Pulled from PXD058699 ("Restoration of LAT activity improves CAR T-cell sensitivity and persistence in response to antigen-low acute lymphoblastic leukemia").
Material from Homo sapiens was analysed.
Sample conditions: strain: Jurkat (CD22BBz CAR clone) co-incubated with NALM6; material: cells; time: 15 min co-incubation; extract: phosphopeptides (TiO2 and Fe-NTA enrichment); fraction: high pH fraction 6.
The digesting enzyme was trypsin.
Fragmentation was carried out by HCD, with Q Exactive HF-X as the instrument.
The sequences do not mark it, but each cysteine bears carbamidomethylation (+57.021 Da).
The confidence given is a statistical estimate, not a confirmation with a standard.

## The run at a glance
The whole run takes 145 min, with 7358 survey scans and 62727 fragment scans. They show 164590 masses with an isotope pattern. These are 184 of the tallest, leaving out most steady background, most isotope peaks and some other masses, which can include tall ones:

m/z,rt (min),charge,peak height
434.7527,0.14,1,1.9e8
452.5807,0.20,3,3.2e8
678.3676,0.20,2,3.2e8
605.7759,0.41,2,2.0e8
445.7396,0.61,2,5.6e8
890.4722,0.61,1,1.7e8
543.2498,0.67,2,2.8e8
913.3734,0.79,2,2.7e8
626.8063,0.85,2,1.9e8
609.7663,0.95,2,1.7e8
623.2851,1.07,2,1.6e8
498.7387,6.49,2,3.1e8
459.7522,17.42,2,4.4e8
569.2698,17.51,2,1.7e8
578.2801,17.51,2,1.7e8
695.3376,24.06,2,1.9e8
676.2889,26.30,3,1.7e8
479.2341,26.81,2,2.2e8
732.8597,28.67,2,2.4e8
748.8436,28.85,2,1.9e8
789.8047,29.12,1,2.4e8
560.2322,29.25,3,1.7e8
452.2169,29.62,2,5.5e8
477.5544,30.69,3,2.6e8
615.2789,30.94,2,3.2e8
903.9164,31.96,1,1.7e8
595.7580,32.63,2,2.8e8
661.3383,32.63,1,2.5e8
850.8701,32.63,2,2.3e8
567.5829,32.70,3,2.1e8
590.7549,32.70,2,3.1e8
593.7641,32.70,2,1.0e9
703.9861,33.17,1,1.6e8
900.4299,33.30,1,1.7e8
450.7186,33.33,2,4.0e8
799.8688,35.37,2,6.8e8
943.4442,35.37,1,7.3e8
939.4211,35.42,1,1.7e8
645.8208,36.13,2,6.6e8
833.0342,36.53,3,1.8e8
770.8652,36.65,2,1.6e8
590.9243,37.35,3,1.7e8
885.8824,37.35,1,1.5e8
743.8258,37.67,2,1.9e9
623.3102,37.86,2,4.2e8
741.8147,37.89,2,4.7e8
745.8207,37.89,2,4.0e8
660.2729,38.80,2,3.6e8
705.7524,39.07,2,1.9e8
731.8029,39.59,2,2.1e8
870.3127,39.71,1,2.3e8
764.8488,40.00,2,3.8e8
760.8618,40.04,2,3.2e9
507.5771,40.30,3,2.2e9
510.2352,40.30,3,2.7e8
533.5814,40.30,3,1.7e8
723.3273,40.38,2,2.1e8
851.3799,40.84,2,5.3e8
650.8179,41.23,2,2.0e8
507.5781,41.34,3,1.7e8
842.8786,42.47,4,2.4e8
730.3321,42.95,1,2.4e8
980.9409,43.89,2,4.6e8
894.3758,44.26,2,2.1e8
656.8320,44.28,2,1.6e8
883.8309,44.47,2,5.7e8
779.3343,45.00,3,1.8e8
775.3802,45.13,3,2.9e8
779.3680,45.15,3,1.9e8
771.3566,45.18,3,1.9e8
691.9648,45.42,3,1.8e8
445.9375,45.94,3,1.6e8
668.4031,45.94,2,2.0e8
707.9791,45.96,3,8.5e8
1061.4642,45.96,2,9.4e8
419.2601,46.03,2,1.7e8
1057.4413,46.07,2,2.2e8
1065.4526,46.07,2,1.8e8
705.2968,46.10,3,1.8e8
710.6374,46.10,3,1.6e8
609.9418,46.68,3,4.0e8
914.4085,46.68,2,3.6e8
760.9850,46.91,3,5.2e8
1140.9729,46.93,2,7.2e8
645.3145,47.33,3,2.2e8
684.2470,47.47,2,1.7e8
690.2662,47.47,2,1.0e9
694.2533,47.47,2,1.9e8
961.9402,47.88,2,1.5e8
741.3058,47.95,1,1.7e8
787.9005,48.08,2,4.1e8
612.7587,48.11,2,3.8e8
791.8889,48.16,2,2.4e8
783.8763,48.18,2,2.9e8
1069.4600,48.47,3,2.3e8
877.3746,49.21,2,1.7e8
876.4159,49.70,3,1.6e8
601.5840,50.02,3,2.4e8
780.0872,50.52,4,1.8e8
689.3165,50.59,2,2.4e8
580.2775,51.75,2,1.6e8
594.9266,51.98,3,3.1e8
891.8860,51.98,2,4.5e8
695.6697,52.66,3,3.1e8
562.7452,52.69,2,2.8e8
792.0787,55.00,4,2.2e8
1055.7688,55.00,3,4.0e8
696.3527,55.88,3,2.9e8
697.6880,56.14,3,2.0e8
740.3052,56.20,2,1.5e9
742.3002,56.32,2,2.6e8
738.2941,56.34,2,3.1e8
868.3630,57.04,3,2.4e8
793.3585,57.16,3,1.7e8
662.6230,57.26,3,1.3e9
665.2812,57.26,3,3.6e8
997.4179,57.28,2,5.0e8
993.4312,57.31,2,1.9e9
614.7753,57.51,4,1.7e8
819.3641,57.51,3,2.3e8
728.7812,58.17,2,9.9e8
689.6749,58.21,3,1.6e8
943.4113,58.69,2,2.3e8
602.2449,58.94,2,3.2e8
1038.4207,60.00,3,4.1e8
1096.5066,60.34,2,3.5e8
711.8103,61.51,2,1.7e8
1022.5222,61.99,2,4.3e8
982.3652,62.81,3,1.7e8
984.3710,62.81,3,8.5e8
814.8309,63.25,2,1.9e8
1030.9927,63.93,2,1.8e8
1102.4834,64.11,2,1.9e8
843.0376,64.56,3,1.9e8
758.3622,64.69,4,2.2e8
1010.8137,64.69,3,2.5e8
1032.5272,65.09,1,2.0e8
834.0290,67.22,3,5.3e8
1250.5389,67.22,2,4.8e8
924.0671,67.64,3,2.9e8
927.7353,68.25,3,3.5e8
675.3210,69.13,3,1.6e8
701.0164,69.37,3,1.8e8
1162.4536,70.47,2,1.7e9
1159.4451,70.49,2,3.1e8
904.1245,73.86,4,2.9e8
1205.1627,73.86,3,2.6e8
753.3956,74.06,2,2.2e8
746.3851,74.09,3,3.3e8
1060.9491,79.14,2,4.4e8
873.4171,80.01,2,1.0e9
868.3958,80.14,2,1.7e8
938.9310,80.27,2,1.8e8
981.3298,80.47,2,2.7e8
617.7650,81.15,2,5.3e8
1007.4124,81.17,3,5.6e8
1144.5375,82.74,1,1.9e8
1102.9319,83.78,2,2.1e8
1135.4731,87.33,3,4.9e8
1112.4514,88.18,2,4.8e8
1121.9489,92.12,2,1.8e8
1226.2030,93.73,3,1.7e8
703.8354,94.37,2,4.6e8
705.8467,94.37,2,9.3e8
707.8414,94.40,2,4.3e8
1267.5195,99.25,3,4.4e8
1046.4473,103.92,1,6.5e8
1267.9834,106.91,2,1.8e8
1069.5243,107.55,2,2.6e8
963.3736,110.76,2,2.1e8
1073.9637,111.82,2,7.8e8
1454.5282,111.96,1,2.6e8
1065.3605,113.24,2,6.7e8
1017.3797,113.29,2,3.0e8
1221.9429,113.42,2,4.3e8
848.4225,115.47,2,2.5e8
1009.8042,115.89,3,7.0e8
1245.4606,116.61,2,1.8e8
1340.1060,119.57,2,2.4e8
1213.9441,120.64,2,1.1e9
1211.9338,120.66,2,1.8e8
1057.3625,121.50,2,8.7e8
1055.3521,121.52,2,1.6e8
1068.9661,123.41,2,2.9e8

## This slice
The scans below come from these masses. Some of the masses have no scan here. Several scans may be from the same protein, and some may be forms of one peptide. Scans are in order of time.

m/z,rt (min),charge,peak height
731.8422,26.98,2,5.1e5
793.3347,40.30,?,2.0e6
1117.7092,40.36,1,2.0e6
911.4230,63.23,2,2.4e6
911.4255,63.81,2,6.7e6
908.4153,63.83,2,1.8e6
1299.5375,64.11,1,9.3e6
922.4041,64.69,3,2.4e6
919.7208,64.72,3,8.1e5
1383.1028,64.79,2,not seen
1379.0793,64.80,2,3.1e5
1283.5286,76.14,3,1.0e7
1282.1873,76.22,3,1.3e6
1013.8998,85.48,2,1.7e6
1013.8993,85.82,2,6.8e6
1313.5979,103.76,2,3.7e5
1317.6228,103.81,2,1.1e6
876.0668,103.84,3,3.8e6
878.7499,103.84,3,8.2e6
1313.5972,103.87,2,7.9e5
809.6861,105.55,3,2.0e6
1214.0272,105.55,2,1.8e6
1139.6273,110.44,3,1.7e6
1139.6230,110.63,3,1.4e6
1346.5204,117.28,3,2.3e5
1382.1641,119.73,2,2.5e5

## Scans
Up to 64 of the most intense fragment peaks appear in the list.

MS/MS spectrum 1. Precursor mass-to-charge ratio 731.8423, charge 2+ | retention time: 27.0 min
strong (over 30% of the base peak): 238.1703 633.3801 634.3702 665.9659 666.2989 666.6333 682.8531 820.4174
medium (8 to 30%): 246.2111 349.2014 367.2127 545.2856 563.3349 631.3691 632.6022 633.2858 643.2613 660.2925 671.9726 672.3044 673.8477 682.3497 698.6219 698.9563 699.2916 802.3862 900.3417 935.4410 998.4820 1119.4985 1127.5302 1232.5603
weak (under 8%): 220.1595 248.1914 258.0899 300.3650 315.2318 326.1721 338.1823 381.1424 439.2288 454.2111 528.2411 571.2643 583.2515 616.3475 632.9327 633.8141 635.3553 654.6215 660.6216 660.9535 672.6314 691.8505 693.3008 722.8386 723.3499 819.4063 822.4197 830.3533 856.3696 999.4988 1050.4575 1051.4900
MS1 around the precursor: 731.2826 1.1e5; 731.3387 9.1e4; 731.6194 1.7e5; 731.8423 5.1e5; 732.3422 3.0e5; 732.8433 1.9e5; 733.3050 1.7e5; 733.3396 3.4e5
Fragment matches: parent-98^2+ 682.8531 | y7 820.4174 | y2 238.1703 | b5-98 545.2856 | y5 563.3349 | y10-98 1119.4985 | b2 246.2111 | b5 643.2613 | y3-18 349.2014 | b7 900.3417 | b10-98 1127.5302 | y11-98 1232.5603 | b9-98 998.4820 | y3 367.2127 | y8 935.4410 | PVE internal 326.1721 | y9 1050.4575 | y2-18 220.1595 | PC internal 258.0899 | parent-18^2+ 722.8386 | b4 528.2411 | b3-98 315.2318 | PCPVE internal 583.2515 | PCPV internal 454.2111
Match: K(+4)LS(ph)DDPCPVESK(+4) - high
Protein: Mediator of RNA polymerase II transcription subunit 14 (MED14, O60244)

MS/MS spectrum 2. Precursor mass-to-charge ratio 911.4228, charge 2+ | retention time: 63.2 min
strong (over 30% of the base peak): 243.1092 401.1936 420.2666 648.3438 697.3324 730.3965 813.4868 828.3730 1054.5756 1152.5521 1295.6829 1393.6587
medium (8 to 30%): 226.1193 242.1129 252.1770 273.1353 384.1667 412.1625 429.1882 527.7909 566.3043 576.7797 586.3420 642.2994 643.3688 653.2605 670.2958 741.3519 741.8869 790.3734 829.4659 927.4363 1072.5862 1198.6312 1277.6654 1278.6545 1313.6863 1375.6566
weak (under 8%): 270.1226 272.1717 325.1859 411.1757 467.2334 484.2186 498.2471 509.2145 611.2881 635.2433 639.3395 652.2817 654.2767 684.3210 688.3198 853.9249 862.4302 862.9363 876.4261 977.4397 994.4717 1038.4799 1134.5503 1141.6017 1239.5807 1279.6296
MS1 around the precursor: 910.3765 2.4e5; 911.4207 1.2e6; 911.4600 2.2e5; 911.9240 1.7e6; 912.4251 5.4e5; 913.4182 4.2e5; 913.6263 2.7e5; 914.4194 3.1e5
Fragment matches: y14-98 1295.6829 | y14 1393.6587 | y4 420.2666 | b3 243.1092 | y11 1152.5521 | y11-98 1054.5756 | a4 401.1936 | y14-98^2+ 648.3438 | y14^2+ 697.3324 | y8-98 730.3965 | y8 828.3730 | b4 429.1882 | b7 670.2958 | y13-98 1198.6312 | y7-98 643.3688 | y6-98 586.3420 | y14-18 1375.6566 | y9 927.4363 | b4-17 412.1625 | a7 642.2994 | y11^2+ 576.7797 | y2 252.1770 | y9-98 829.4659 | y15^2+ 790.3734 | PGS internal 242.1129 | PQ internal 226.1193 | y11-98^2+ 527.7909 | b5-17 509.2145 | y12 1239.5807 | y6 684.3210 | PQV internal 325.1859 | parent-98^2+ 13C 862.9363 | y11-18 1134.5503 | y12-98 1141.6017 | b4-18 411.1757 | y12-18^2+ 611.2881 | parent-98^2+ 862.4302 | b7-18 652.2817 | y10-17 1038.4799 | b10-17 977.4397 | b10 994.4717
Match: AGNWPGSPQVSGPS(ph)PAAR(+6) - high
Protein: Mediator of RNA polymerase II transcription subunit 14 (MED14, O60244)

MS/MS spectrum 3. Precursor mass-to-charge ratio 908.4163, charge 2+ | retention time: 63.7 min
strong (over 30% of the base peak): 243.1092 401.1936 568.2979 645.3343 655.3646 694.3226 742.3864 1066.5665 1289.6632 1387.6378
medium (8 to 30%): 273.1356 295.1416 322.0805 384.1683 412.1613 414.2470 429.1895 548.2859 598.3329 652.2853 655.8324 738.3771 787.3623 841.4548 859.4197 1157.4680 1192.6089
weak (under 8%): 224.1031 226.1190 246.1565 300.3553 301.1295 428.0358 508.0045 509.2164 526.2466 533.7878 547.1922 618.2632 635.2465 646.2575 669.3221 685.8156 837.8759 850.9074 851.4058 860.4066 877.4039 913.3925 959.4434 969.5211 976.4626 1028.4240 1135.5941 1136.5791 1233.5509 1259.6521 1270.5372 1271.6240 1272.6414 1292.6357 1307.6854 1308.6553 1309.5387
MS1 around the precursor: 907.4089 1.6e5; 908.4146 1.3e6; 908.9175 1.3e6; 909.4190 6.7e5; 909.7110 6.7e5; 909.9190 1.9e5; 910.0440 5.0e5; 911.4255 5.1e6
Relative to scan 2, the neutral mass is about 6.01 Da lighter. Recurring here: scan 2's b3 and b4. Moved by the same mass, divided by the ion's charge: that scan's y2 to 246.1565, y4 to 414.2470, y14 to 1387.6378, y14^2+ to 694.3226, y15^2+ to 787.3623.
Fragment matches: y14-98 1289.6632 | y11 1066.5665 | y8 742.3864 | y14^2+ 694.3226 | b3 243.1092 | y14 1387.6378 | y12-98^2+ 568.2979 | a4 401.1936 | y14-98^2+ 645.3343 | y9 841.4548 | y4 414.2470 | y13-98 1192.6089 | b4 429.1895 | y15^2+ 787.3623 | y6 598.3329 | PGS(ph) internal 322.0805 | y15-98^2+ 738.3771 | b7-98 652.2853 | NW-28 internal 273.1356 | b4-17 412.1613 | parent-98^2+ 859.4197 | b10-98 976.4626 | y12-98 1135.5941 | y10 969.5211 | y11^2+ 533.7878 | b5-17 509.2164 | PGS(ph)PQ internal 547.1922 | PGS(ph)PQV internal 646.2575 | b9-98 877.4039 | y2 246.1565 | NW internal 301.1295 | b5 526.2466 | PQ internal 226.1190 | y14-17^2+ 685.8156
Match: AGNWPGS(ph)PQVSGPSPAAR - high
Protein: Mediator of RNA polymerase II transcription subunit 14 (MED14, O60244)

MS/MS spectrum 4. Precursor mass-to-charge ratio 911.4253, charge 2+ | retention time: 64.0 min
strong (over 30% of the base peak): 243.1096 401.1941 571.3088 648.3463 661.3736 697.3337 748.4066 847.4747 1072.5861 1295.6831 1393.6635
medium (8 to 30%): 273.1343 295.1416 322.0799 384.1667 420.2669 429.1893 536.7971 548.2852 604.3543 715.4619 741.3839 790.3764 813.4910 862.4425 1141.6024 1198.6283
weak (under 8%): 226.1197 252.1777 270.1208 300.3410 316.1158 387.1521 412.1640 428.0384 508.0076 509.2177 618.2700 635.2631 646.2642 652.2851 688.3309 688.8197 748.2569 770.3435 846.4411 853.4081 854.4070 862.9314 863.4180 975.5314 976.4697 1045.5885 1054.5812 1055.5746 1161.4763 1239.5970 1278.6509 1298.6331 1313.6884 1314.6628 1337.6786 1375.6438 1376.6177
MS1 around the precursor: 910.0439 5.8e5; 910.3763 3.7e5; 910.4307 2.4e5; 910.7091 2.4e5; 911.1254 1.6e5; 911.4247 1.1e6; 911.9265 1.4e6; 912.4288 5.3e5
The same precursor as scan 2. A modification may sit on another residue here, which would move the fragments between the two sites. Shared peaks include that scan's b3, b4, y2, y4, y12, y14, y14^2+ and y15^2+.
Fragment matches: y14-98 1295.6831 | y11 1072.5861 | y8 748.4066 | y14^2+ 697.3337 | b3 243.1096 | y14 1393.6635 | y12-98^2+ 571.3088 | a4 401.1941 | y9 847.4747 | y14-98^2+ 648.3463 | y7 661.3736 | y13-98 1198.6283 | y4 420.2669 | b4 429.1893 | y15^2+ 790.3764 | PGS(ph) internal 322.0799 | y15-98^2+ 741.3839 | y6 604.3543 | parent-98^2+ 862.4425 | y12-98 1141.6024 | y11^2+ 536.7971 | b7-98 652.2851 | b4-17 412.1640 | b10-98 976.4697 | y10 975.5314 | y2 252.1777 | b5-17 509.2177 | y14-18^2+ 688.3309 | y12 1239.5970 | b11 1161.4763 | PQ internal 226.1197 | y11-18 1054.5812 | y14-17^2+ 688.8197 | PGS(ph)PQV internal 646.2642 | y14-18 1375.6438
Match: AGNWPGS(ph)PQVSGPSPAAR(+6) - high
Protein: Mediator of RNA polymerase II transcription subunit 14 (MED14, O60244)

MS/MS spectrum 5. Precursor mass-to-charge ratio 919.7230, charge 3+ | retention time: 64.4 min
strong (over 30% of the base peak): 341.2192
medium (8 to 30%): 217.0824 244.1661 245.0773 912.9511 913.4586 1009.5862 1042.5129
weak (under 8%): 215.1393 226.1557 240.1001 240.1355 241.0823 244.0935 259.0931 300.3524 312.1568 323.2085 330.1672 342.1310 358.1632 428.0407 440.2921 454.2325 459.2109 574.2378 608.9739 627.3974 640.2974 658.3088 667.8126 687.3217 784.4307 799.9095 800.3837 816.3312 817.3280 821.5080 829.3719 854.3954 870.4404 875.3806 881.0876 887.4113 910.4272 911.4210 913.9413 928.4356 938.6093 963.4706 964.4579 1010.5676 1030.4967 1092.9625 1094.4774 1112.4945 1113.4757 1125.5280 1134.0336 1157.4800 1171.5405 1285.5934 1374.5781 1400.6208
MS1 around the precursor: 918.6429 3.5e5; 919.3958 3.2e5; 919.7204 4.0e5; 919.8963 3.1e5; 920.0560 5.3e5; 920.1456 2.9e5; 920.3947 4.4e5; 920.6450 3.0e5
Fragment matches: y3 341.2192 | y8 913.4586 | y2 244.1661 | y9 1042.5129 | b2-18 240.1355 | b7^2+ 358.1632 | b8 829.3719 | y10 1171.5405 | b13-98 1374.5781 | b6 658.3088 | y12 1400.6208 | y20-98^2+ 1094.4774 | NE internal 244.0935 | b11-98 1112.4945 | EE internal 259.0931 | b9 928.4356 | y7 784.4307 | y11 1285.5934 | b9-17 911.4210 | b4-18 454.2325 | EE-18 internal 241.0823 | b9-18 910.4272 | b6-18 640.2974 | y3-18 323.2085 | y2-18 226.1557 | y4 440.2921
Match: EKDVADGNVS(ph)DFDNEEEEQSVPPK - high
Protein: TELO2-interacting protein 1 homolog (TTI1, O43156)

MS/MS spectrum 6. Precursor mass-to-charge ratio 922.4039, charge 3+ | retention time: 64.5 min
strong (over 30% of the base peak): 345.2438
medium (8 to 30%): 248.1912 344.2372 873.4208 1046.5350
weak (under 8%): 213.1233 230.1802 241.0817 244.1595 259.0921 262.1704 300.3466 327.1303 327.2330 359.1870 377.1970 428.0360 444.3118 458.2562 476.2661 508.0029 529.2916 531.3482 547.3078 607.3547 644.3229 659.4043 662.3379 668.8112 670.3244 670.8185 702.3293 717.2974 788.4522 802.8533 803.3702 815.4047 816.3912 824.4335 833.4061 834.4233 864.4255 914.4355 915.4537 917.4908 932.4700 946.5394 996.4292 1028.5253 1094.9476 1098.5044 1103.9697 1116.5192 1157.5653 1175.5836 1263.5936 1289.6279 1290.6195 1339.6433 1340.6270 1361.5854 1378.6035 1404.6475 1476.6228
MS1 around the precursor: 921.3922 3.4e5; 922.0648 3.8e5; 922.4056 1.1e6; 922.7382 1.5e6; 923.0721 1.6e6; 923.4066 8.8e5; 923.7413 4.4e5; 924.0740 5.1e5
Fragment matches: y3 345.2438 | y2 248.1912 | y9 1046.5350 | y8 917.4908 | b2-18 244.1595 | y7 788.4522 | y3-18 327.2330 | b6 662.3379 | b8 833.4061 | EE-18 internal 241.0817 | y10 1175.5836 | y2-18 230.1802 | b6-18 644.3229 | b4-18 458.2562 | y11 1289.6279 | y12 1404.6475 | b5-18 529.2916 | b11-98 1116.5192 | y6 659.4043 | b3-18 359.1870 | EE internal 259.0921 | b3 377.1970 | b13-98 1378.6035 | y5 531.3482 | b7-17 702.3293 | y4 444.3118 | b9 932.4700 | b4 476.2661 | b9-18 914.4355 | y10-18 1157.5653 | b2 262.1704 | b9-17 915.4537 | y9-18 1028.5253 | b5 547.3078 | b12-98 1263.5936
Match: EK(+4)DVADGNVS(ph)DFDNEEEEQSVPPK(+4) - high
Protein: TELO2-interacting protein 1 homolog (TTI1, O43156)

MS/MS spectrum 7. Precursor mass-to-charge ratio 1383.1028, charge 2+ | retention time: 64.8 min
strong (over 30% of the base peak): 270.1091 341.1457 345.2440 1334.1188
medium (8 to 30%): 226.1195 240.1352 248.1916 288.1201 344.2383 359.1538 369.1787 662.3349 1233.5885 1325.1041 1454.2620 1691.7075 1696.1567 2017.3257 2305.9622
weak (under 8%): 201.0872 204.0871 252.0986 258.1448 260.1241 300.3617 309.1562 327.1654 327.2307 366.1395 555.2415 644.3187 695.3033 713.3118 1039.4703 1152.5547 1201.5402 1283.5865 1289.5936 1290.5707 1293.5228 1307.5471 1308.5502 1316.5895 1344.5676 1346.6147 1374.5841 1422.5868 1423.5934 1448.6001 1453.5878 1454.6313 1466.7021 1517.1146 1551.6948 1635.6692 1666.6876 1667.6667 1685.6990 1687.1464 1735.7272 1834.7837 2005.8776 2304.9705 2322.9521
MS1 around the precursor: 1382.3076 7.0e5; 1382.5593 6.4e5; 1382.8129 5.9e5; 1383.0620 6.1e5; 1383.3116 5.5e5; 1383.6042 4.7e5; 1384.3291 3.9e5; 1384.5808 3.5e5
The same neutral mass as scan 6, in a different charge state and at about the same time. The peaks in common include scan 6's b6, y2 and y3.
Fragment matches: y3 345.2440 | parent-98^2+ 1334.1188 | y2 248.1916 | b6 662.3349 | y11 1289.5936 | b21-98 2322.9521 | y13 1551.6948 | y18-98 2005.8776 | parent-17^2+ 1374.5841 | y15-98 1735.7272 | b6-18 644.3187 | y3-18 327.2307
Match: EK(+4)DVADGNVS(ph)DFDNEEEEQSVPPK(+4) - medium; or EK(+4)DVADGNVSDFDNEEEEQS(ph)VPPK(+4) - very low
The fragments leave the site open.
Protein: TELO2-interacting protein 1 homolog (TTI1, O43156), if the peptide is right

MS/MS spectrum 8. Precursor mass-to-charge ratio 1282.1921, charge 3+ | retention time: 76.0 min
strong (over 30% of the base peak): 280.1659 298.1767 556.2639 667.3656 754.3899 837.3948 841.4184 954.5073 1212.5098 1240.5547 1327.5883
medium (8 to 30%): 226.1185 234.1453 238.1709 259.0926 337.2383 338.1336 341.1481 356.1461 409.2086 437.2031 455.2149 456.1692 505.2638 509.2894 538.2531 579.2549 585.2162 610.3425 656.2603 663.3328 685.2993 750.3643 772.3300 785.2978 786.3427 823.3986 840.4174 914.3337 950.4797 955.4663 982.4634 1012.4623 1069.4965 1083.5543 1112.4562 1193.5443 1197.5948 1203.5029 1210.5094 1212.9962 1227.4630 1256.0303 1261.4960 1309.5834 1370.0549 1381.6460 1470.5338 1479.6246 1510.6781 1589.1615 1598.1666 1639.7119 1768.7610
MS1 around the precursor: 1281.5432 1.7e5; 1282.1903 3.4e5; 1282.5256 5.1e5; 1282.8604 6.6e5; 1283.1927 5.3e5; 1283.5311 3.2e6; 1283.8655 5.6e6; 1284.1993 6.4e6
Fragment matches: PVT internal 298.1767 | b14 1327.5883 | y9 837.3948 | b5 556.2639 | b13 1240.5547 | PVT-18 internal 280.1659 | y8 750.3643 | b5-18 538.2531 | b14-18 1309.5834 | b11 1012.4623 | y10 950.4797 | b2 259.0926 | y2 234.1453 | y7 663.3328 | y23-98^2+ 1210.5094 | b3 356.1461 | b3-18 338.1336 | y5 505.2638 | PQDDE internal 585.2162 | b4 455.2149 | PQD internal 341.1481 | b4-18 437.2031
Match: EEPVTPTSGGGPMSPQDDEAEEES(ph)DNELSSGTGDVSK - fairly high
Protein: Rab GTPase-activating protein 1-like (RABGAP1L, Q5R372)

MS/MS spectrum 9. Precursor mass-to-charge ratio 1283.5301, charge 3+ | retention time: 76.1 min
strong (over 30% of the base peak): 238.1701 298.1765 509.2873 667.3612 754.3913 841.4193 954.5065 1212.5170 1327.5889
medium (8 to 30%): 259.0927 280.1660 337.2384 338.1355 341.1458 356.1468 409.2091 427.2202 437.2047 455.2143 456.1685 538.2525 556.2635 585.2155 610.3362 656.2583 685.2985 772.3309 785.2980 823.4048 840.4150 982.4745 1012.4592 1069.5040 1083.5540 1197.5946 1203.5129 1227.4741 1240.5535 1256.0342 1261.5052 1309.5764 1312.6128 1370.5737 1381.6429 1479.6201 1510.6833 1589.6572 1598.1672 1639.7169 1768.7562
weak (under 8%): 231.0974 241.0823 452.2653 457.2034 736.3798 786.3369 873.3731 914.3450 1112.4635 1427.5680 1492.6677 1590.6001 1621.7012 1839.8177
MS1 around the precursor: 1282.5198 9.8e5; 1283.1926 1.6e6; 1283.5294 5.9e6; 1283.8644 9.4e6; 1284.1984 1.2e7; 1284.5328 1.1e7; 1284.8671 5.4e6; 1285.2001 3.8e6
Relative to scan 8, this peptide measures about 4.01 Da heavier. Shared peaks include that scan's b2, b3, b4, b5, b11, b13 and b14. Moved by the same mass: that scan's y5 to 509.2873, y7 to 667.3612, y8 to 754.3913, y9 to 841.4193, y10 to 954.5065.
Fragment matches: y9 841.4193 | y8 754.3913 | PVT internal 298.1765 | y10 954.5065 | y7 667.3612 | b14 1327.5889 | y2 238.1701 | y5 509.2873 | y23-98^2+ 1212.5170 | b5 556.2635 | PVT-18 internal 280.1660 | b2 259.0927 | b5-18 538.2525 | y3 337.2384 | y12 1197.5946 | b13 1240.5535 | y15-98 1510.6833 | y23^2+ 1261.5052 | b11 1012.4592 | b14-18 1309.5764 | y11 1083.5540 | y14 1479.6201 | y16-98 1639.7169 | y14-98 1381.6429 | y6 610.3362 | b3 356.1468 | b4 455.2143 | y9-18 823.4048 | b3-18 338.1355 | y32-98^2+ 1598.1672 | y13 1312.6128 | b4-18 437.2047 | PQD internal 341.1458 | y17-98 1768.7562 | PQDDEA internal 656.2583 | a4 427.2202 | PQDDE internal 585.2155 | y24-98^2+ 1256.0342 | y4 452.2653 | PTSGGG internal 457.2034 | y8-18 736.3798 | a2 231.0974 | y18-98 1839.8177 | b2-18 241.0823
Match: EEPVTPTSGGGPMSPQDDEAEEES(ph)DNELSSGTGDVSK(+4) - high
Protein: Rab GTPase-activating protein 1-like (RABGAP1L, Q5R372)

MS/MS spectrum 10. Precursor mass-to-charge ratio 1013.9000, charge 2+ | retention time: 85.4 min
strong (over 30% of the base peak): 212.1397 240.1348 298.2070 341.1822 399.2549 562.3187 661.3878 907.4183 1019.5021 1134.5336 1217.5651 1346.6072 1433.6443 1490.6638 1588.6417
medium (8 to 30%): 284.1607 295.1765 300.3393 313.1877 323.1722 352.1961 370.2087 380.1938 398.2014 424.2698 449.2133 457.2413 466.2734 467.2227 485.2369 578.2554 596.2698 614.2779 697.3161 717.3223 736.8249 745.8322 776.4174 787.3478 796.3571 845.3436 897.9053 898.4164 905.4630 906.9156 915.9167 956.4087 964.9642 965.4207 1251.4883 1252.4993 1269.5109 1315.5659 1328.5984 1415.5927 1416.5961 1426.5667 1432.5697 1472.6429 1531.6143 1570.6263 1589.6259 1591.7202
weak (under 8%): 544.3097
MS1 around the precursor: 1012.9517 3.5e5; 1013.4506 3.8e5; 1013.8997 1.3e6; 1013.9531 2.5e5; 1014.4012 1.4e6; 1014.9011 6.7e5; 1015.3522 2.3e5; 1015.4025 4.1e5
Fragment matches: y4 562.3187 | y3 399.2549 | y10-98 1217.5651 | b4-98 341.1822 | y13-98 1490.6638 | y2 298.2070 | b3-98 240.1348 | y8 1019.5021 | y9 1134.5336 | y11-98 1346.6072 | y13 1588.6417 | y5 661.3878 | y12-98 1433.6443 | y6 776.4174 | b5-98 398.2014 | y7 905.4630 | y14-98^2+ 796.3571 | b6-98 485.2369 | b7-98 614.2779 | y14-98 1591.7202 | y12 1531.6143 | y13-98^2+ 745.8322 | y13-18 1570.6263 | y12-98^2+ 717.3223 | y14^2+ 845.3436 | y11-18 1426.5667 | y4-18 544.3097
Match: GS(ph)LTGSET(ph)DNEDVYTFK(+4) - high
Protein: GRB2-associated-binding protein 2 (GAB2, Q9UQC2)

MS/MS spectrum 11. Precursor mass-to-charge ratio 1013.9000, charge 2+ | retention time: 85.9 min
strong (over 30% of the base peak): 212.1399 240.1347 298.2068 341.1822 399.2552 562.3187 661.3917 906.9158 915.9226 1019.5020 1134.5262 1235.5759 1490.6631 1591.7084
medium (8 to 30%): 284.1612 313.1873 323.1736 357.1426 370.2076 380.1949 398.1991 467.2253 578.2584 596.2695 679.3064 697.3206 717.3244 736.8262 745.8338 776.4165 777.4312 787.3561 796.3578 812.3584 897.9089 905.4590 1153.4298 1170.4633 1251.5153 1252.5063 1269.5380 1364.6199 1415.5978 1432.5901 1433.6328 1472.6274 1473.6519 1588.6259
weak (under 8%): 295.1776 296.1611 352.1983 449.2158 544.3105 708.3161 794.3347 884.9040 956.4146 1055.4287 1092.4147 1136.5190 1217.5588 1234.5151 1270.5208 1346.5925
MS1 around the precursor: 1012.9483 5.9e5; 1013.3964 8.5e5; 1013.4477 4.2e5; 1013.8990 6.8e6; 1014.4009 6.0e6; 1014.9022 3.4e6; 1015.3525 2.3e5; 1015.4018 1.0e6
The same precursor as scan 10 and at about the same time. A modification may sit on another residue here, which would move the fragments between the two sites. Shared peaks include that scan's y2, y3, y4, y5, y6, y7, y8 and y9.
Fragment matches: y13-98 1490.6631 | y4 562.3187 | y10 1235.5759 | y3 399.2552 | b4-98 341.1822 | b3-98 240.1347 | y2 298.2068 | y9 1134.5262 | y14-98 1591.7084 | y8 1019.5020 | y5 661.3917 | y6 776.4165 | y12-98 1433.6328 | y14-98^2+ 796.3578 | y12-98^2+ 717.3244 | y11 1364.6199 | y7 905.4590 | y13-98^2+ 745.8338 | y10-18 1217.5588 | y4-18 544.3105
Match: GS(ph)LTGS(ph)ETDNEDVYTFK(+4) - high
Protein: GRB2-associated-binding protein 2 (GAB2, Q9UQC2)

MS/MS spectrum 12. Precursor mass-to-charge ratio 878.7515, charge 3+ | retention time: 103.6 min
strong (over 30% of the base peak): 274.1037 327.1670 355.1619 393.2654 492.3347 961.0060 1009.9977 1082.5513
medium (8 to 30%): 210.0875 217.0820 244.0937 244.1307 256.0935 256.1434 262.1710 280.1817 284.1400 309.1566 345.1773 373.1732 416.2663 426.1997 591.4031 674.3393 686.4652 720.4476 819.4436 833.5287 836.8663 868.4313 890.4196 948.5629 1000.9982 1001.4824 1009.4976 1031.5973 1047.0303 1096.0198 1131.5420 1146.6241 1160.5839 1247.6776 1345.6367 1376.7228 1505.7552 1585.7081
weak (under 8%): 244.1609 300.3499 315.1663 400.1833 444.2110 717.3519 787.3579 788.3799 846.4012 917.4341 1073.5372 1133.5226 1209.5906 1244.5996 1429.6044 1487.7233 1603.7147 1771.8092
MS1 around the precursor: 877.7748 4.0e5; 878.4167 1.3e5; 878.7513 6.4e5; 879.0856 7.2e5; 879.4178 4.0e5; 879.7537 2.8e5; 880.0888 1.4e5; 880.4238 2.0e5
Fragment matches: b4-18 355.1619 | y3 393.2654 | y16-98^2+ 961.0060 | y16^2+ 1009.9977 | b3 274.1037 | y19-98^2+ 1082.5513 | y4 492.3347 | y19^2+ 1131.5420 | y6 720.4476 | a4 345.1773 | y5 591.4031 | y7 833.5287 | b5-18 426.1997 | b3-18 256.0935 | PW internal 284.1400 | y2 280.1817 | y18-98^2+ 1047.0303 | y9-98 1031.5973 | y18^2+ 1096.0198 | b4 373.1732 | b2 217.0820 | y8 948.5629 | y2-18 262.1710 | y13-98 1505.7552 | y11-98 1247.6776 | y11 1345.6367 | y10-98 1146.6241 | y16-18^2+ 1000.9982 | y12-98 1376.7228 | PW-28 internal 256.1434 | y14^2+ 868.4313 | y14-98^2+ 819.4436 | y16-17^2+ 1001.4824 | SGV internal 244.1307 | AGD internal 244.0937 | y10 1244.5996 | y21^2+ 1209.5906 | b5 444.2110 | SGVA internal 315.1663
Match: ESGVAGDPWK(+4)EETDT(ph)DLEVVLEK(+4) - fairly high
Protein: Lysine-rich nucleolar protein 1 (KNOP1, Q1ED39)

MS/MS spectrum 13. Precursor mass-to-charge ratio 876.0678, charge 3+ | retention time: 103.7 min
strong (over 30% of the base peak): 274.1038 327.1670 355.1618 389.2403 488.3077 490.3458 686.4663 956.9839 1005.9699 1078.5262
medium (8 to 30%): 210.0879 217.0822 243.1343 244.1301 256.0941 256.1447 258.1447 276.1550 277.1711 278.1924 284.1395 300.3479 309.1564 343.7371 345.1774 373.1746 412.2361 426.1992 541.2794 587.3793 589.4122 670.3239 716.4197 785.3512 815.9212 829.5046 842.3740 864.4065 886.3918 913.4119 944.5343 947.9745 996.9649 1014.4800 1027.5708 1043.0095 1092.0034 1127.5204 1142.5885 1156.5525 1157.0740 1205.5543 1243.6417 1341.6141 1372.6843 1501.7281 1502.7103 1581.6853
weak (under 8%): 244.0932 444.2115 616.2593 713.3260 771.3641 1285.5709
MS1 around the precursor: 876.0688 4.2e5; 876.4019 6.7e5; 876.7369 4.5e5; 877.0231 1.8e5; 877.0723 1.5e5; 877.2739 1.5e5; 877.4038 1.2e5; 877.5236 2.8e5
Relative to scan 12, the neutral mass is about 8.05 Da lighter. The peaks in common include scan 12's b2, b3, b4 and b5. Moved by the same mass, divided by the ion's charge: that scan's y14^2+ to 864.4065, y16^2+ to 1005.9699, y18^2+ to 1092.0034, y19^2+ to 1127.5204, y21^2+ to 1205.5543.
Fragment matches: b4-18 355.1618 | y3 389.2403 | y16^2+ 1005.9699 | y16-98^2+ 956.9839 | y4 488.3077 | b3 274.1038 | y19-98^2+ 1078.5262 | y19^2+ 1127.5204 | y5 587.3793 | a4 345.1774 | y6 716.4197 | y7 829.5046 | y9-98 1027.5708 | PW internal 284.1395 | y2 276.1550 | b3-18 256.0941 | b5-18 426.1992 | PWK internal 412.2361 | y18-98^2+ 1043.0095 | y11-98 1243.6417 | b4 373.1746 | y13-98 1501.7281 | y2-18 258.1447 | y8 944.5343 | y18^2+ 1092.0034 | b2 217.0822 | y14^2+ 864.4065 | PWKEE internal 670.3239 | PWKE internal 541.2794 | y10-98 1142.5885 | y11 1341.6141 | y16-18^2+ 996.9649 | y12-98 1372.6843 | SGV internal 244.1301 | y13-18 1581.6853 | PW-28 internal 256.1447 | LE internal 243.1343 | y21^2+ 1205.5543 | b5 444.2115 | b12 1285.5709 | b7 616.2593 | PWKEET internal 771.3641 | AGD internal 244.0932
Match: ESGVAGDPWKEETDT(ph)DLEVVLEK - fairly high; or ESGVAGDPWKEET(ph)DTDLEVVLEK - very low
The fragments leave the site open.
Protein: Lysine-rich nucleolar protein 1 (KNOP1, Q1ED39)

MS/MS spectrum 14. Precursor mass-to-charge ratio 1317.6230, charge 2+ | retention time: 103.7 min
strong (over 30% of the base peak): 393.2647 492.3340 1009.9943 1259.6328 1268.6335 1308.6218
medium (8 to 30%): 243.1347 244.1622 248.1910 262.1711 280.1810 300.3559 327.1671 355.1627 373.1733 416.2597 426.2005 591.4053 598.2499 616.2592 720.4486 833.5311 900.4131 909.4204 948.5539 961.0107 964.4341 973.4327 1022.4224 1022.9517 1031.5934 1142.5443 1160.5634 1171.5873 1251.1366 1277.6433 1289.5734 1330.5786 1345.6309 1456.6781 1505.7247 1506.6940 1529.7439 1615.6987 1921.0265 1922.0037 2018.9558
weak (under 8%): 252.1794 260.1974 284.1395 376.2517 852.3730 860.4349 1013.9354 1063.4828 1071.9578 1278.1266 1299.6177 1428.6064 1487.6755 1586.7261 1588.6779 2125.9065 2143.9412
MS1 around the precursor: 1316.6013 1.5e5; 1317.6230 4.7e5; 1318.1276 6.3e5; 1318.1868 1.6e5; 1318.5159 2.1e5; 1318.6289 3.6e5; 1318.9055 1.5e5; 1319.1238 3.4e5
The same neutral mass as scan 12, at another charge and at about the same time. The peaks in common include that scan's y3, y4, y5, y6, y7, y8, y11 and y16^2+.
Fragment matches: parent-98^2+ 1268.6335 | parent-18^2+ 1308.6218 | y3 393.2647 | y16^2+ 1009.9943 | y4 492.3340 | y16-98^2+ 961.0107 | b18-98^2+ 973.4327 | b7 616.2592 | y5 591.4053 | y7 833.5311 | y2 280.1810 | y16-98 1921.0265 | b4-18 355.1627 | y9-98 1031.5934 | y2-18 262.1711 | y16 2018.9558 | PWK(+4) internal 416.2597 | b11-18 1142.5443 | y8 948.5539 | b11 1160.5634 | b7-18 598.2499 | y6 720.4486 | b5-18 426.2005 | b4 373.1733 | LE internal 243.1347 | y11 1345.6309 | b18^2+ 1022.4224 | y12-18 1456.6781 | b14-18 1487.6755 | PW internal 284.1395 | b19-17 2125.9065 | b16-98^2+ 852.3730 | b19^2+ 1071.9578 | y13-17 1586.7261
Match: ESGVAGDPWK(+4)EETDT(ph)DLEVVLEK(+4) - medium; or ESGVAGDPWK(+4)EET(ph)DTDLEVVLEK(+4) - very low
The fragments leave the site open.
Protein: Lysine-rich nucleolar protein 1 (KNOP1, Q1ED39)

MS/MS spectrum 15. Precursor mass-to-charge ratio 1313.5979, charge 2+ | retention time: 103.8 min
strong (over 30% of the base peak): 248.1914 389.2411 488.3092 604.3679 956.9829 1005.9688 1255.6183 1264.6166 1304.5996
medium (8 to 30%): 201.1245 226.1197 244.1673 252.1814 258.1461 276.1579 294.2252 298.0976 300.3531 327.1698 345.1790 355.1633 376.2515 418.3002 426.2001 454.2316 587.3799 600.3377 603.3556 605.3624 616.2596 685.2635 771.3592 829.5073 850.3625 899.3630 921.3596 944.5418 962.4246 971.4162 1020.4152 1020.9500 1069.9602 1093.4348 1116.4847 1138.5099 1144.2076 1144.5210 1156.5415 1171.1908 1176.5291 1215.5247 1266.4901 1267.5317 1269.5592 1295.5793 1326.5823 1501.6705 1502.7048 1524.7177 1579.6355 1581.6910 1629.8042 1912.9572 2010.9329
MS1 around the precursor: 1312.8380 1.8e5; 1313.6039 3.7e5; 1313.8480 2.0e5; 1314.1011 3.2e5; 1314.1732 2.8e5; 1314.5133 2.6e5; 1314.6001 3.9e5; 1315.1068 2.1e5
Fragment matches: parent-98^2+ 1264.6166 | parent-18^2+ 1304.5996 | y3 389.2411 | y4 488.3092 | y16-98^2+ 956.9829 | y16^2+ 1005.9688 | b18-98^2+ 971.4162 | b11 1156.5415 | y5 587.3799 | y7 829.5073 | y16 2010.9329 | y8 944.5418 | b7 616.2596 | b18^2+ 1020.4152 | y16-98 1912.9572 | b4-18 355.1633 | b19-98^2+ 1020.9500 | b14 1501.6705 | y13-18 1581.6910 | b11-18 1138.5099 | b19^2+ 1069.9602 | b5-18 426.2001 | b16^2+ 899.3630 | y2 276.1579 | y14-98 1629.8042 | b16-98^2+ 850.3625 | y2-18 258.1461
Match: ESGVAGDPWKEETDT(ph)DLEVVLEK - low; or ESGVAGDPWKEET(ph)DTDLEVVLEK - low
The fragments leave the site open.
Protein: Lysine-rich nucleolar protein 1 (KNOP1, Q1ED39)

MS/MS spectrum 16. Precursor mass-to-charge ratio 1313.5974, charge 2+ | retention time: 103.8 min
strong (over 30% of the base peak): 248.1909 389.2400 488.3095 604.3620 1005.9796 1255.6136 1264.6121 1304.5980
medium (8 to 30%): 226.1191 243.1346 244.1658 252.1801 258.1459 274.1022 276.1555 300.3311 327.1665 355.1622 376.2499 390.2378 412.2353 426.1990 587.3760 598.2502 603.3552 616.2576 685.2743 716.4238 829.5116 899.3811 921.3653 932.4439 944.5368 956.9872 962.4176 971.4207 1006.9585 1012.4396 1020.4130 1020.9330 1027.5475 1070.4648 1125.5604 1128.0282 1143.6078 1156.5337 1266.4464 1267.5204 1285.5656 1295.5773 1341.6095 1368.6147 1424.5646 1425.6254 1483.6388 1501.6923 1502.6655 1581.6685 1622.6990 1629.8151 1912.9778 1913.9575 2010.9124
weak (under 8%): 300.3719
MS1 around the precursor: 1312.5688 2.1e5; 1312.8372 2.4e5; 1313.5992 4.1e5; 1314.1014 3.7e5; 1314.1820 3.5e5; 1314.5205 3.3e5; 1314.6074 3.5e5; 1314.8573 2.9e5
Same neutral mass as scan 13, in a different charge state and at about the same time. Recurring here: scan 13's y3, y4, y5, y6, y7, y8, y11 and y16^2+.
Fragment matches: parent-98^2+ 1264.6121 | parent-18^2+ 1304.5980 | y3 389.2400 | y4 488.3095 | y16^2+ 1005.9796 | y5 587.3760 | y16-98^2+ 956.9872 | b7 616.2576 | y2 276.1555 | y7 829.5116 | b18-98^2+ 971.4207 | y16-98 1912.9778 | b9 899.3811 | PWK internal 412.2353 | y2-18 258.1459 | b12 1285.5656 | b11 1156.5337 | y6 716.4238 | b5-18 426.1990 | y16 2010.9124 | y8 944.5368 | y11 1341.6095 | b4-18 355.1622 | b14-18 1483.6388 | y13-18 1581.6685 | y14-98 1629.8151 | b13-18 1368.6147 | LE internal 243.1346 | b18^2+ 1020.4130 | y9 1125.5604 | y9-98 1027.5475 | b3 274.1022 | b7-18 598.2502
Match: ESGVAGDPWKEETDT(ph)DLEVVLEK - medium; or ESGVAGDPWKEET(ph)DTDLEVVLEK - very low
The fragments leave the site open.
Protein: Lysine-rich nucleolar protein 1 (KNOP1, Q1ED39)

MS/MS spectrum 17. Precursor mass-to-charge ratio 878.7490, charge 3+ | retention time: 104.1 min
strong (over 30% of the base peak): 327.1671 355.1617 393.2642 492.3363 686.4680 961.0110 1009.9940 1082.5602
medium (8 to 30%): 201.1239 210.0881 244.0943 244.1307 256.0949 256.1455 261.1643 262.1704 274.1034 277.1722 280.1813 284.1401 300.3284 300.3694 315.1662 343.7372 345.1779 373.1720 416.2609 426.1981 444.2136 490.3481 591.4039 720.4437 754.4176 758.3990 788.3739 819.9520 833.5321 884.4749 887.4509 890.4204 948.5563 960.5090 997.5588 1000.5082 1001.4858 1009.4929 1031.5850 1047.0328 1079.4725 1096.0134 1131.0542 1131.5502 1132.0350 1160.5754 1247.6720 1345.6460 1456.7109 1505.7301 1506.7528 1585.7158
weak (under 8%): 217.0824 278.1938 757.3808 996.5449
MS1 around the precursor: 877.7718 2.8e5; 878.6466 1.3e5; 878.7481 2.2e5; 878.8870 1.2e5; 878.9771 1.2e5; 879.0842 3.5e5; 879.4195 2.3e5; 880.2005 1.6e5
Same precursor as scan 12 and at about the same time. Shared peaks include scan 12's y5, y6, y7, y8, y11, y16^2+, y18^2+ and y19^2+.
Fragment matches: b4-18 355.1617 | y16-98^2+ 961.0110 | y3 393.2642 | y19-98^2+ 1082.5602 | y4 492.3363 | y16^2+ 1009.9940 | b3 274.1034 | b5-18 426.1981 | y19^2+ 1131.5502 | a4 345.1779 | y6 720.4437 | y5 591.4039 | y2 280.1813 | y18-98^2+ 1047.0328 | y7 833.5321 | PWK(+4) internal 416.2609 | y18^2+ 1096.0134 | y9-98 1031.5850 | PW internal 284.1401 | y11 1345.6460 | y2-18 262.1704 | y11-98 1247.6720 | b3-18 256.0949 | b4 373.1720 | PW-28 internal 256.1455 | y8 948.5563 | y13-18 1585.7158 | SGVA internal 315.1662 | AGD internal 244.0943 | SGV internal 244.1307 | y16-17^2+ 1001.4858 | b5 444.2136 | b2 217.0824
Match: ESGVAGDPWK(+4)EETDT(ph)DLEVVLEK(+4) - medium; or ESGVAGDPWK(+4)EET(ph)DTDLEVVLEK(+4) - very low
The fragments leave the site open.
Protein: Lysine-rich nucleolar protein 1 (KNOP1, Q1ED39)

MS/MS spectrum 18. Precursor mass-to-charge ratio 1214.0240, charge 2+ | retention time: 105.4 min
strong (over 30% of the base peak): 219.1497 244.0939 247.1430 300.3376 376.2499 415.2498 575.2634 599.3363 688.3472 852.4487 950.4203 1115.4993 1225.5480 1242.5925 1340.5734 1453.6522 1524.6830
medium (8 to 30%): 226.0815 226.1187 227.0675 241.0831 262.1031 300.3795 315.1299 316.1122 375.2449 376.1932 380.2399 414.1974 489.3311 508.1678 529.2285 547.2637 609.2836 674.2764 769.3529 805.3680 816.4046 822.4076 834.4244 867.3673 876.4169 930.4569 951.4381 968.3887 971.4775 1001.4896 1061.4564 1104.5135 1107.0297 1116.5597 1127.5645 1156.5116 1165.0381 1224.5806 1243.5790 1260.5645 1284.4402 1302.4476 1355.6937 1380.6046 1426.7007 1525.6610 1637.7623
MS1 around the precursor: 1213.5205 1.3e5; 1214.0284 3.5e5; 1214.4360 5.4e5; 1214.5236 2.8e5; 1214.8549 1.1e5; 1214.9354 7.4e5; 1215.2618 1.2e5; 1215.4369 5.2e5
Fragment matches: y8 950.4203 | y5 599.3363 | y8-98 852.4487 | y10 1225.5480 | y13 1524.6830 | y11 1340.5734 | y12 1453.6522 | y3 415.2498 | y11-98 1242.5925 | y13-98 1426.7007 | b8-98 805.3680 | y12-98 1355.6937 | y9-17 1061.4564 | QP internal 226.1187 | b6-98 529.2285 | b4-98 315.1299 | y10-98 1127.5645 | b5-98 414.1974 | y14 1637.7623 | b11-98 1104.5135 | b9-98 876.4169 | parent-98^2+ 1165.0381
Match: S(ph)TGSVDYLALDFQPSS(ph)PSPHR(+6) - low; or STGS(ph)VDYLALDFQPSS(ph)PSPHR(+6) - very low; or ST(ph)GSVDYLALDFQPSS(ph)PSPHR(+6) - very low
The fragments leave the site open.
Protein: GRB2-associated-binding protein 2 (GAB2, Q9UQC2)

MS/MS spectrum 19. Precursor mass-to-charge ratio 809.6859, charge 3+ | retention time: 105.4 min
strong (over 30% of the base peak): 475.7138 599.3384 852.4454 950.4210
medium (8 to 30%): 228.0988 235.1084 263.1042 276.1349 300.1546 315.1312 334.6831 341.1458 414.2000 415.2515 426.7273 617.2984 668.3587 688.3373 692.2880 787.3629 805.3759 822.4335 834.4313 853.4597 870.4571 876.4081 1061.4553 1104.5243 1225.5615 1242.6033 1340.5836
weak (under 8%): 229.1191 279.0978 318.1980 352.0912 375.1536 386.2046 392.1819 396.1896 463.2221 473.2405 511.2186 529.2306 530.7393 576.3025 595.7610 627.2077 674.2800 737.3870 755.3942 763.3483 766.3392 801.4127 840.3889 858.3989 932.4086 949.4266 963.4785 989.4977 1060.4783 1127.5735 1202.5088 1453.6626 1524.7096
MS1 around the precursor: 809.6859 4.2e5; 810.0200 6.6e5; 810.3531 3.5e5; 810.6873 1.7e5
Fragment matches: y8 950.4210 | y8-98 852.4454 | y5 599.3384 | y8^2+ 475.7138 | y6-98^2+ 334.6831 | y3 415.2515 | b9-98 876.4081 | b8-98 805.3759 | FQ internal 276.1349 | DF-28 internal 235.1084 | y9-17 1061.4553 | ALD internal 300.1546 | y10 1225.5615 | b4-98 315.1312 | b5-98 414.2000 | b7-98 692.2880 | b11-98 1104.5243 | y11 1340.5836 | y6-98 668.3587 | DF internal 263.1042 | y8-98^2+ 426.7273 | b3-18 228.0988 | y11-98 1242.6033 | DYLA internal 463.2221 | y7-98 755.3942 | DYL internal 392.1819 | b11 1202.5088 | LD internal 229.1191 | y8-18 932.4086 | b6-98 529.2306 | y9-18^2+ 530.7393 | b10-98 989.4977 | y6 766.3392 | y13 1524.7096 | b6 627.2077 | y12 1453.6626 | y10-98 1127.5735 | y9-18 1060.4783 | y16-18^2+ 949.4266 | DY internal 279.0978 | y2 318.1980 | PSS(ph) internal 352.0912 | y6-17^2+ 375.1536
Match: STGS(ph)VDYLALDFQPSS(ph)PSPHR(+6) - low; or S(ph)TGSVDYLALDFQPSS(ph)PSPHR(+6) - very low; or ST(ph)GSVDYLALDFQPSS(ph)PSPHR(+6) - very low
The fragments leave the site open.
Protein: GRB2-associated-binding protein 2 (GAB2, Q9UQC2)

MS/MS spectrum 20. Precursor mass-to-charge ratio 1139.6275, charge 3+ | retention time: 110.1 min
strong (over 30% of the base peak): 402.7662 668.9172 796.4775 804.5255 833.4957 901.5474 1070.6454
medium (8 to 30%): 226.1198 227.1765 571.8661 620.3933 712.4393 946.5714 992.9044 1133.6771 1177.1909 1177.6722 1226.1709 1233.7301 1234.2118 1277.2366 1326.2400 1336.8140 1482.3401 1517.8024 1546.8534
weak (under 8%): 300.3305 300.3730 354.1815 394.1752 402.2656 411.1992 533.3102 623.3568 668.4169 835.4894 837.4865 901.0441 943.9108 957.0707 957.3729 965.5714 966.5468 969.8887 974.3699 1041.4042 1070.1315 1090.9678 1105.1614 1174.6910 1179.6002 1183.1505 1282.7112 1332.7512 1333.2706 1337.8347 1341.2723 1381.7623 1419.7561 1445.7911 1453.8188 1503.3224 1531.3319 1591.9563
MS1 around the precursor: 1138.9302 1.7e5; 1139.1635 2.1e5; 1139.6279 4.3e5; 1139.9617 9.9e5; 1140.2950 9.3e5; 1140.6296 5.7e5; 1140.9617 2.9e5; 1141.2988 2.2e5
Fragment matches: y12^2+ 668.9172 | y15^2+ 796.4775 | y7^2+ 402.7662 | y17^2+ 901.5474 | y20^2+ 1070.6454 | y7 804.5255 | y25-98^2+ 1277.2366 | y23-98^2+ 1177.1909 | y11^2+ 620.3933 | y13^2+ 712.4393 | y25^2+ 1326.2400 | y22-98^2+ 1133.6771 | y23^2+ 1226.1709 | y10^2+ 571.8661 | b2 227.1765 | y30-98^2+ 1546.8534 | y24-98^2+ 1233.7301 | y29-98^2+ 1482.3401 | PQ internal 226.1198 | y12 1336.8140 | b15-98 1517.8024 | y18^2+ 965.5714 | y29^2+ 1531.3319 | y26-98^2+ 1341.2723 | b12-98 1179.6002 | y26-17^2+ 1381.7623 | PPPQI internal 533.3102 | y28-98^2+ 1453.8188 | y24^2+ 1282.7112 | y15 1591.9563 | y18-17^2+ 957.0707 | GPQQ internal 411.1992 | y21-98^2+ 1105.1614 | y27-17^2+ 1445.7911
Match: ILEGPQQSLSGS(ph)PLQPIPASPPPQIPPGLR(+6)PR(+6) - high
Protein: DNA-directed RNA polymerase I subunit RPA34 (POLR1G, O15446)

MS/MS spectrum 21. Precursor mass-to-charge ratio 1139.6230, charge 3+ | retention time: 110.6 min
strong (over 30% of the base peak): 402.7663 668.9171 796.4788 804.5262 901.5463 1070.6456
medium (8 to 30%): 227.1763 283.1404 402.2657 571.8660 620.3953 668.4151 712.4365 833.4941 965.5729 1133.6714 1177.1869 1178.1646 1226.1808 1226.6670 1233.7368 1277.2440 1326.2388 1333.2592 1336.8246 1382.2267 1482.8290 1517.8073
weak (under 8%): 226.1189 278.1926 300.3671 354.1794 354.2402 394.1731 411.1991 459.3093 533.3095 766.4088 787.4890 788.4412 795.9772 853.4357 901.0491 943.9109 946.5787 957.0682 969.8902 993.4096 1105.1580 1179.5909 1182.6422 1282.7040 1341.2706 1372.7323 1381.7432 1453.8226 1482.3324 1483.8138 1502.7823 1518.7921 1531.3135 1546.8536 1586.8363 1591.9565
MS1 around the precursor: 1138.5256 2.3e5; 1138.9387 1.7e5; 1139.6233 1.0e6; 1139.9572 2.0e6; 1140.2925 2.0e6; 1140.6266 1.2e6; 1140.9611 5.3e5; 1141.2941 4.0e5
Same precursor as scan 20 and at about the same time. Recurring here: scan 20's y15^2+, y17^2+, y18^2+, y20^2+, y23^2+, y24^2+, y25^2+ and y29^2+.
Fragment matches: y15^2+ 796.4788 | y12^2+ 668.9171 | y7^2+ 402.7663 | y17^2+ 901.5463 | y20^2+ 1070.6456 | y7 804.5262 | y25-98^2+ 1277.2440 | y23-98^2+ 1177.1869 | y22-98^2+ 1133.6714 | y11^2+ 620.3953 | y23^2+ 1226.1808 | y13^2+ 712.4365 | y29-98^2+ 13C 1482.8290 | y24-98^2+ 1233.7368 | b2 227.1763 | y10^2+ 571.8660 | y25^2+ 1326.2388 | b15-98 1517.8073 | y12 1336.8246 | y18^2+ 965.5729 | GPQ internal 283.1404 | y18-17^2+ 957.0682 | y24^2+ 1282.7040 | y26-17^2+ 1381.7432 | y8^2+ 459.3093 | y30-98^2+ 1546.8536 | y29-98^2+ 1482.3324 | y26-98^2+ 1341.2706 | GPQQ internal 411.1991 | PQ internal 226.1189 | y21-98^2+ 1105.1580 | y28-98^2+ 1453.8226 | y29^2+ 1531.3135 | y30-18^2+ 1586.8363 | y7-17 787.4890 | y22^2+ 1182.6422 | b7 766.4088 | y15 1591.9565 | b12-98 1179.5909 | PPPQI internal 533.3095 | PQQ internal 354.1794 | y6^2+ 354.2402 | b8 853.4357 | y2 278.1926
Match: ILEGPQQSLSGS(ph)PLQPIPASPPPQIPPGLR(+6)PR(+6) - high
Protein: DNA-directed RNA polymerase I subunit RPA34 (POLR1G, O15446)

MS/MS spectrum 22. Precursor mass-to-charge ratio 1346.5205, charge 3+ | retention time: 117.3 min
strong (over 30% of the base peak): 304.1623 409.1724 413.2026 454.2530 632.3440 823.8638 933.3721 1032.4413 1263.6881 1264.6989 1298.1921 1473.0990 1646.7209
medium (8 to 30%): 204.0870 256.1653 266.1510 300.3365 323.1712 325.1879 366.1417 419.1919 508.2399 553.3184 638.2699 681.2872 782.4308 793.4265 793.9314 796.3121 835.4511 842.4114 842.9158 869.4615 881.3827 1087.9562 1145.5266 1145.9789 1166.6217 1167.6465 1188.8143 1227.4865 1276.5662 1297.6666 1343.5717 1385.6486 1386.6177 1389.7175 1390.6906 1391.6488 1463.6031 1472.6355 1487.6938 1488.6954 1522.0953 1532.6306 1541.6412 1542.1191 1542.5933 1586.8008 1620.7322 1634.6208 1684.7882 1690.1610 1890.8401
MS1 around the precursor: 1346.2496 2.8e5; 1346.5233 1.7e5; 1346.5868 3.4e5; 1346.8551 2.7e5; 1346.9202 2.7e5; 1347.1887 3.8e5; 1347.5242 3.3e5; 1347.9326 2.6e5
Fragment matches: y14 1646.7209 | y14^2+ 823.8638 | y2 304.1623 | y7 933.3721 | b4-98 409.1724 | y27-17^2+ 1473.0990 | y8 1032.4413 | y5 681.2872 | b5-98 508.2399 | y9 1145.5266 | y3 419.1919 | y6 796.3121 | y10 1276.5662 | y15^2+ 881.3827 | y13-17 1532.6306 | y18^2+ 1087.9562
Match: (ac)-AEPS(ph)VESSS(ph)PGGSATSDDHEFDPSADMLVHDFDDER - very low; or (ac)-AEPSVESS(ph)S(ph)PGGSATSDDHEFDPSADMLVHDFDDER - very low; or (ac)-AEPSVESSS(ph)PGGSATS(ph)DDHEFDPSADMLVHDFDDER - very low; or (ac)-AEPSVESSS(ph)PGGS(ph)ATSDDHEFDPSADMLVHDFDDER - very low
The fragments leave the site open.
Protein: Mesoderm induction early response protein 1 (MIER1, Q8N108), if the peptide is right

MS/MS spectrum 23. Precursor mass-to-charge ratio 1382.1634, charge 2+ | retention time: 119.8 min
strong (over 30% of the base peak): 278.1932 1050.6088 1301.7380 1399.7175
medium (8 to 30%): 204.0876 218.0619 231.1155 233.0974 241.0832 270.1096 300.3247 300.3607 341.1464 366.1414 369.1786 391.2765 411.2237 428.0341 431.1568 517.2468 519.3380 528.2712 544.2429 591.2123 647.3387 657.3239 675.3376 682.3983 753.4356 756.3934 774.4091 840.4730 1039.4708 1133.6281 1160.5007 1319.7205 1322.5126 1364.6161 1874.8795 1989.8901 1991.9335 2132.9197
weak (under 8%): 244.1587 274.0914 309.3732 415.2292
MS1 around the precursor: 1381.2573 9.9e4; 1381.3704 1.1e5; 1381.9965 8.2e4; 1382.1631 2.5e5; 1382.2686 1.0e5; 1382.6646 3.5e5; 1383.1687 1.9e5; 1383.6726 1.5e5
Fragment matches: y12 1399.7175 | y12-98 1301.7380 | y9 1050.6088 | y2 278.1932 | b5-18 544.2429 | b6-18 657.3239 | y6 753.4356 | b7-18 756.3934 | y7 840.4730 | y10-98 1133.6281 | b6 675.3376 | y17 1989.8901 | y5 682.3983 | b12 1364.6161 | b4-18 431.1568 | y3 391.2765 | y4 519.3380 | y16 1874.8795 | a6 647.3387 | b7 774.4091
Match: EFGDLLVDNM(ox)DVPAT(ph)PLSAYQIPR(+6) - high
Protein: GRB2-associated-binding protein 2 (GAB2, Q9UQC2)

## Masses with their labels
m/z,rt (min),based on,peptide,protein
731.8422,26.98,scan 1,K(+4)LS(ph)DDPCPVESK(+4),MED14
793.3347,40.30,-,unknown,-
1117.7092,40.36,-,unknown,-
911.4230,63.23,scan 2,AGNWPGSPQVSGPS(ph)PAAR(+6),MED14
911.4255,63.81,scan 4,AGNWPGS(ph)PQVSGPSPAAR(+6),MED14
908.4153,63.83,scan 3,AGNWPGS(ph)PQVSGPSPAAR,MED14
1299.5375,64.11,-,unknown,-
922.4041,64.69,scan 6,EK(+4)DVADGNVS(ph)DFDNEEEEQSVPPK(+4),TTI1
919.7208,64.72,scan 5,EKDVADGNVS(ph)DFDNEEEEQSVPPK,TTI1
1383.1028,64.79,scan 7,EK(+4)DVADGNVS(ph)DFDNEEEEQSVPPK(+4) (uncertain),"TTI1, if the peptide is right"
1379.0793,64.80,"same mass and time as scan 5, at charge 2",EKDVADGNVS(ph)DFDNEEEEQSVPPK,TTI1
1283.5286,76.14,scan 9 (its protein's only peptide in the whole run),EEPVTPTSGGGPMSPQDDEAEEES(ph)DNELSSGTGDVSK(+4),RABGAP1L (rests on one peptide)
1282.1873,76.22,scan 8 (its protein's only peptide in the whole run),EEPVTPTSGGGPMSPQDDEAEEES(ph)DNELSSGTGDVSK,RABGAP1L (rests on one peptide)
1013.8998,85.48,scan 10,GS(ph)LTGSET(ph)DNEDVYTFK(+4),GAB2
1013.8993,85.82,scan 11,GS(ph)LTGS(ph)ETDNEDVYTFK(+4),GAB2
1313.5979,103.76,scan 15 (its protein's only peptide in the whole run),ESGVAGDPWKEETDT(ph)DLEVVLEK (site uncertain),KNOP1 (rests on one peptide)
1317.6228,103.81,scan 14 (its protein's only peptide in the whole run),ESGVAGDPWK(+4)EETDT(ph)DLEVVLEK(+4) (site uncertain),KNOP1 (rests on one peptide)
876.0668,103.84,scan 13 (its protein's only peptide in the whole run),ESGVAGDPWKEETDT(ph)DLEVVLEK (site uncertain),KNOP1 (rests on one peptide)
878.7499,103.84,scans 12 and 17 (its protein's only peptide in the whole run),ESGVAGDPWK(+4)EETDT(ph)DLEVVLEK(+4),KNOP1 (rests on one peptide)
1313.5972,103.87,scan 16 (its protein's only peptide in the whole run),ESGVAGDPWKEETDT(ph)DLEVVLEK (site uncertain),KNOP1 (rests on one peptide)
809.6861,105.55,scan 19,STGS(ph)VDYLALDFQPSS(ph)PSPHR(+6) (site uncertain),GAB2
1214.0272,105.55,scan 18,S(ph)TGSVDYLALDFQPSS(ph)PSPHR(+6) (site uncertain),GAB2
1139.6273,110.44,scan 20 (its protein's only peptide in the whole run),ILEGPQQSLSGS(ph)PLQPIPASPPPQIPPGLR(+6)PR(+6),POLR1G (rests on one peptide)
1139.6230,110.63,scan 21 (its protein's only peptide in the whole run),ILEGPQQSLSGS(ph)PLQPIPASPPPQIPPGLR(+6)PR(+6),POLR1G (rests on one peptide)
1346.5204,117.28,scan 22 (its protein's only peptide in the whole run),(ac)-AEPS(ph)VESSS(ph)PGGSATSDDHEFDPSADMLVHDFDDER (only a guess),"MIER1, if the peptide is right (rests on one peptide)"
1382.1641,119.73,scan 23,EFGDLLVDNM(ox)DVPAT(ph)PLSAYQIPR(+6),GAB2

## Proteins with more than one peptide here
- Scans 1, 2, 3 and 4: 2 peptides of Mediator of RNA polymerase II transcription subunit 14 (MED14, O60244). These scans cover residues 615-626 and 1106-1123 of its 1454 residues.
- Scans 10, 11, 18, 19 and 23: 3 peptides of GRB2-associated-binding protein 2 (GAB2, Q9UQC2). These scans cover residues 280-296, 305-328 and 608-628 of its 676 residues.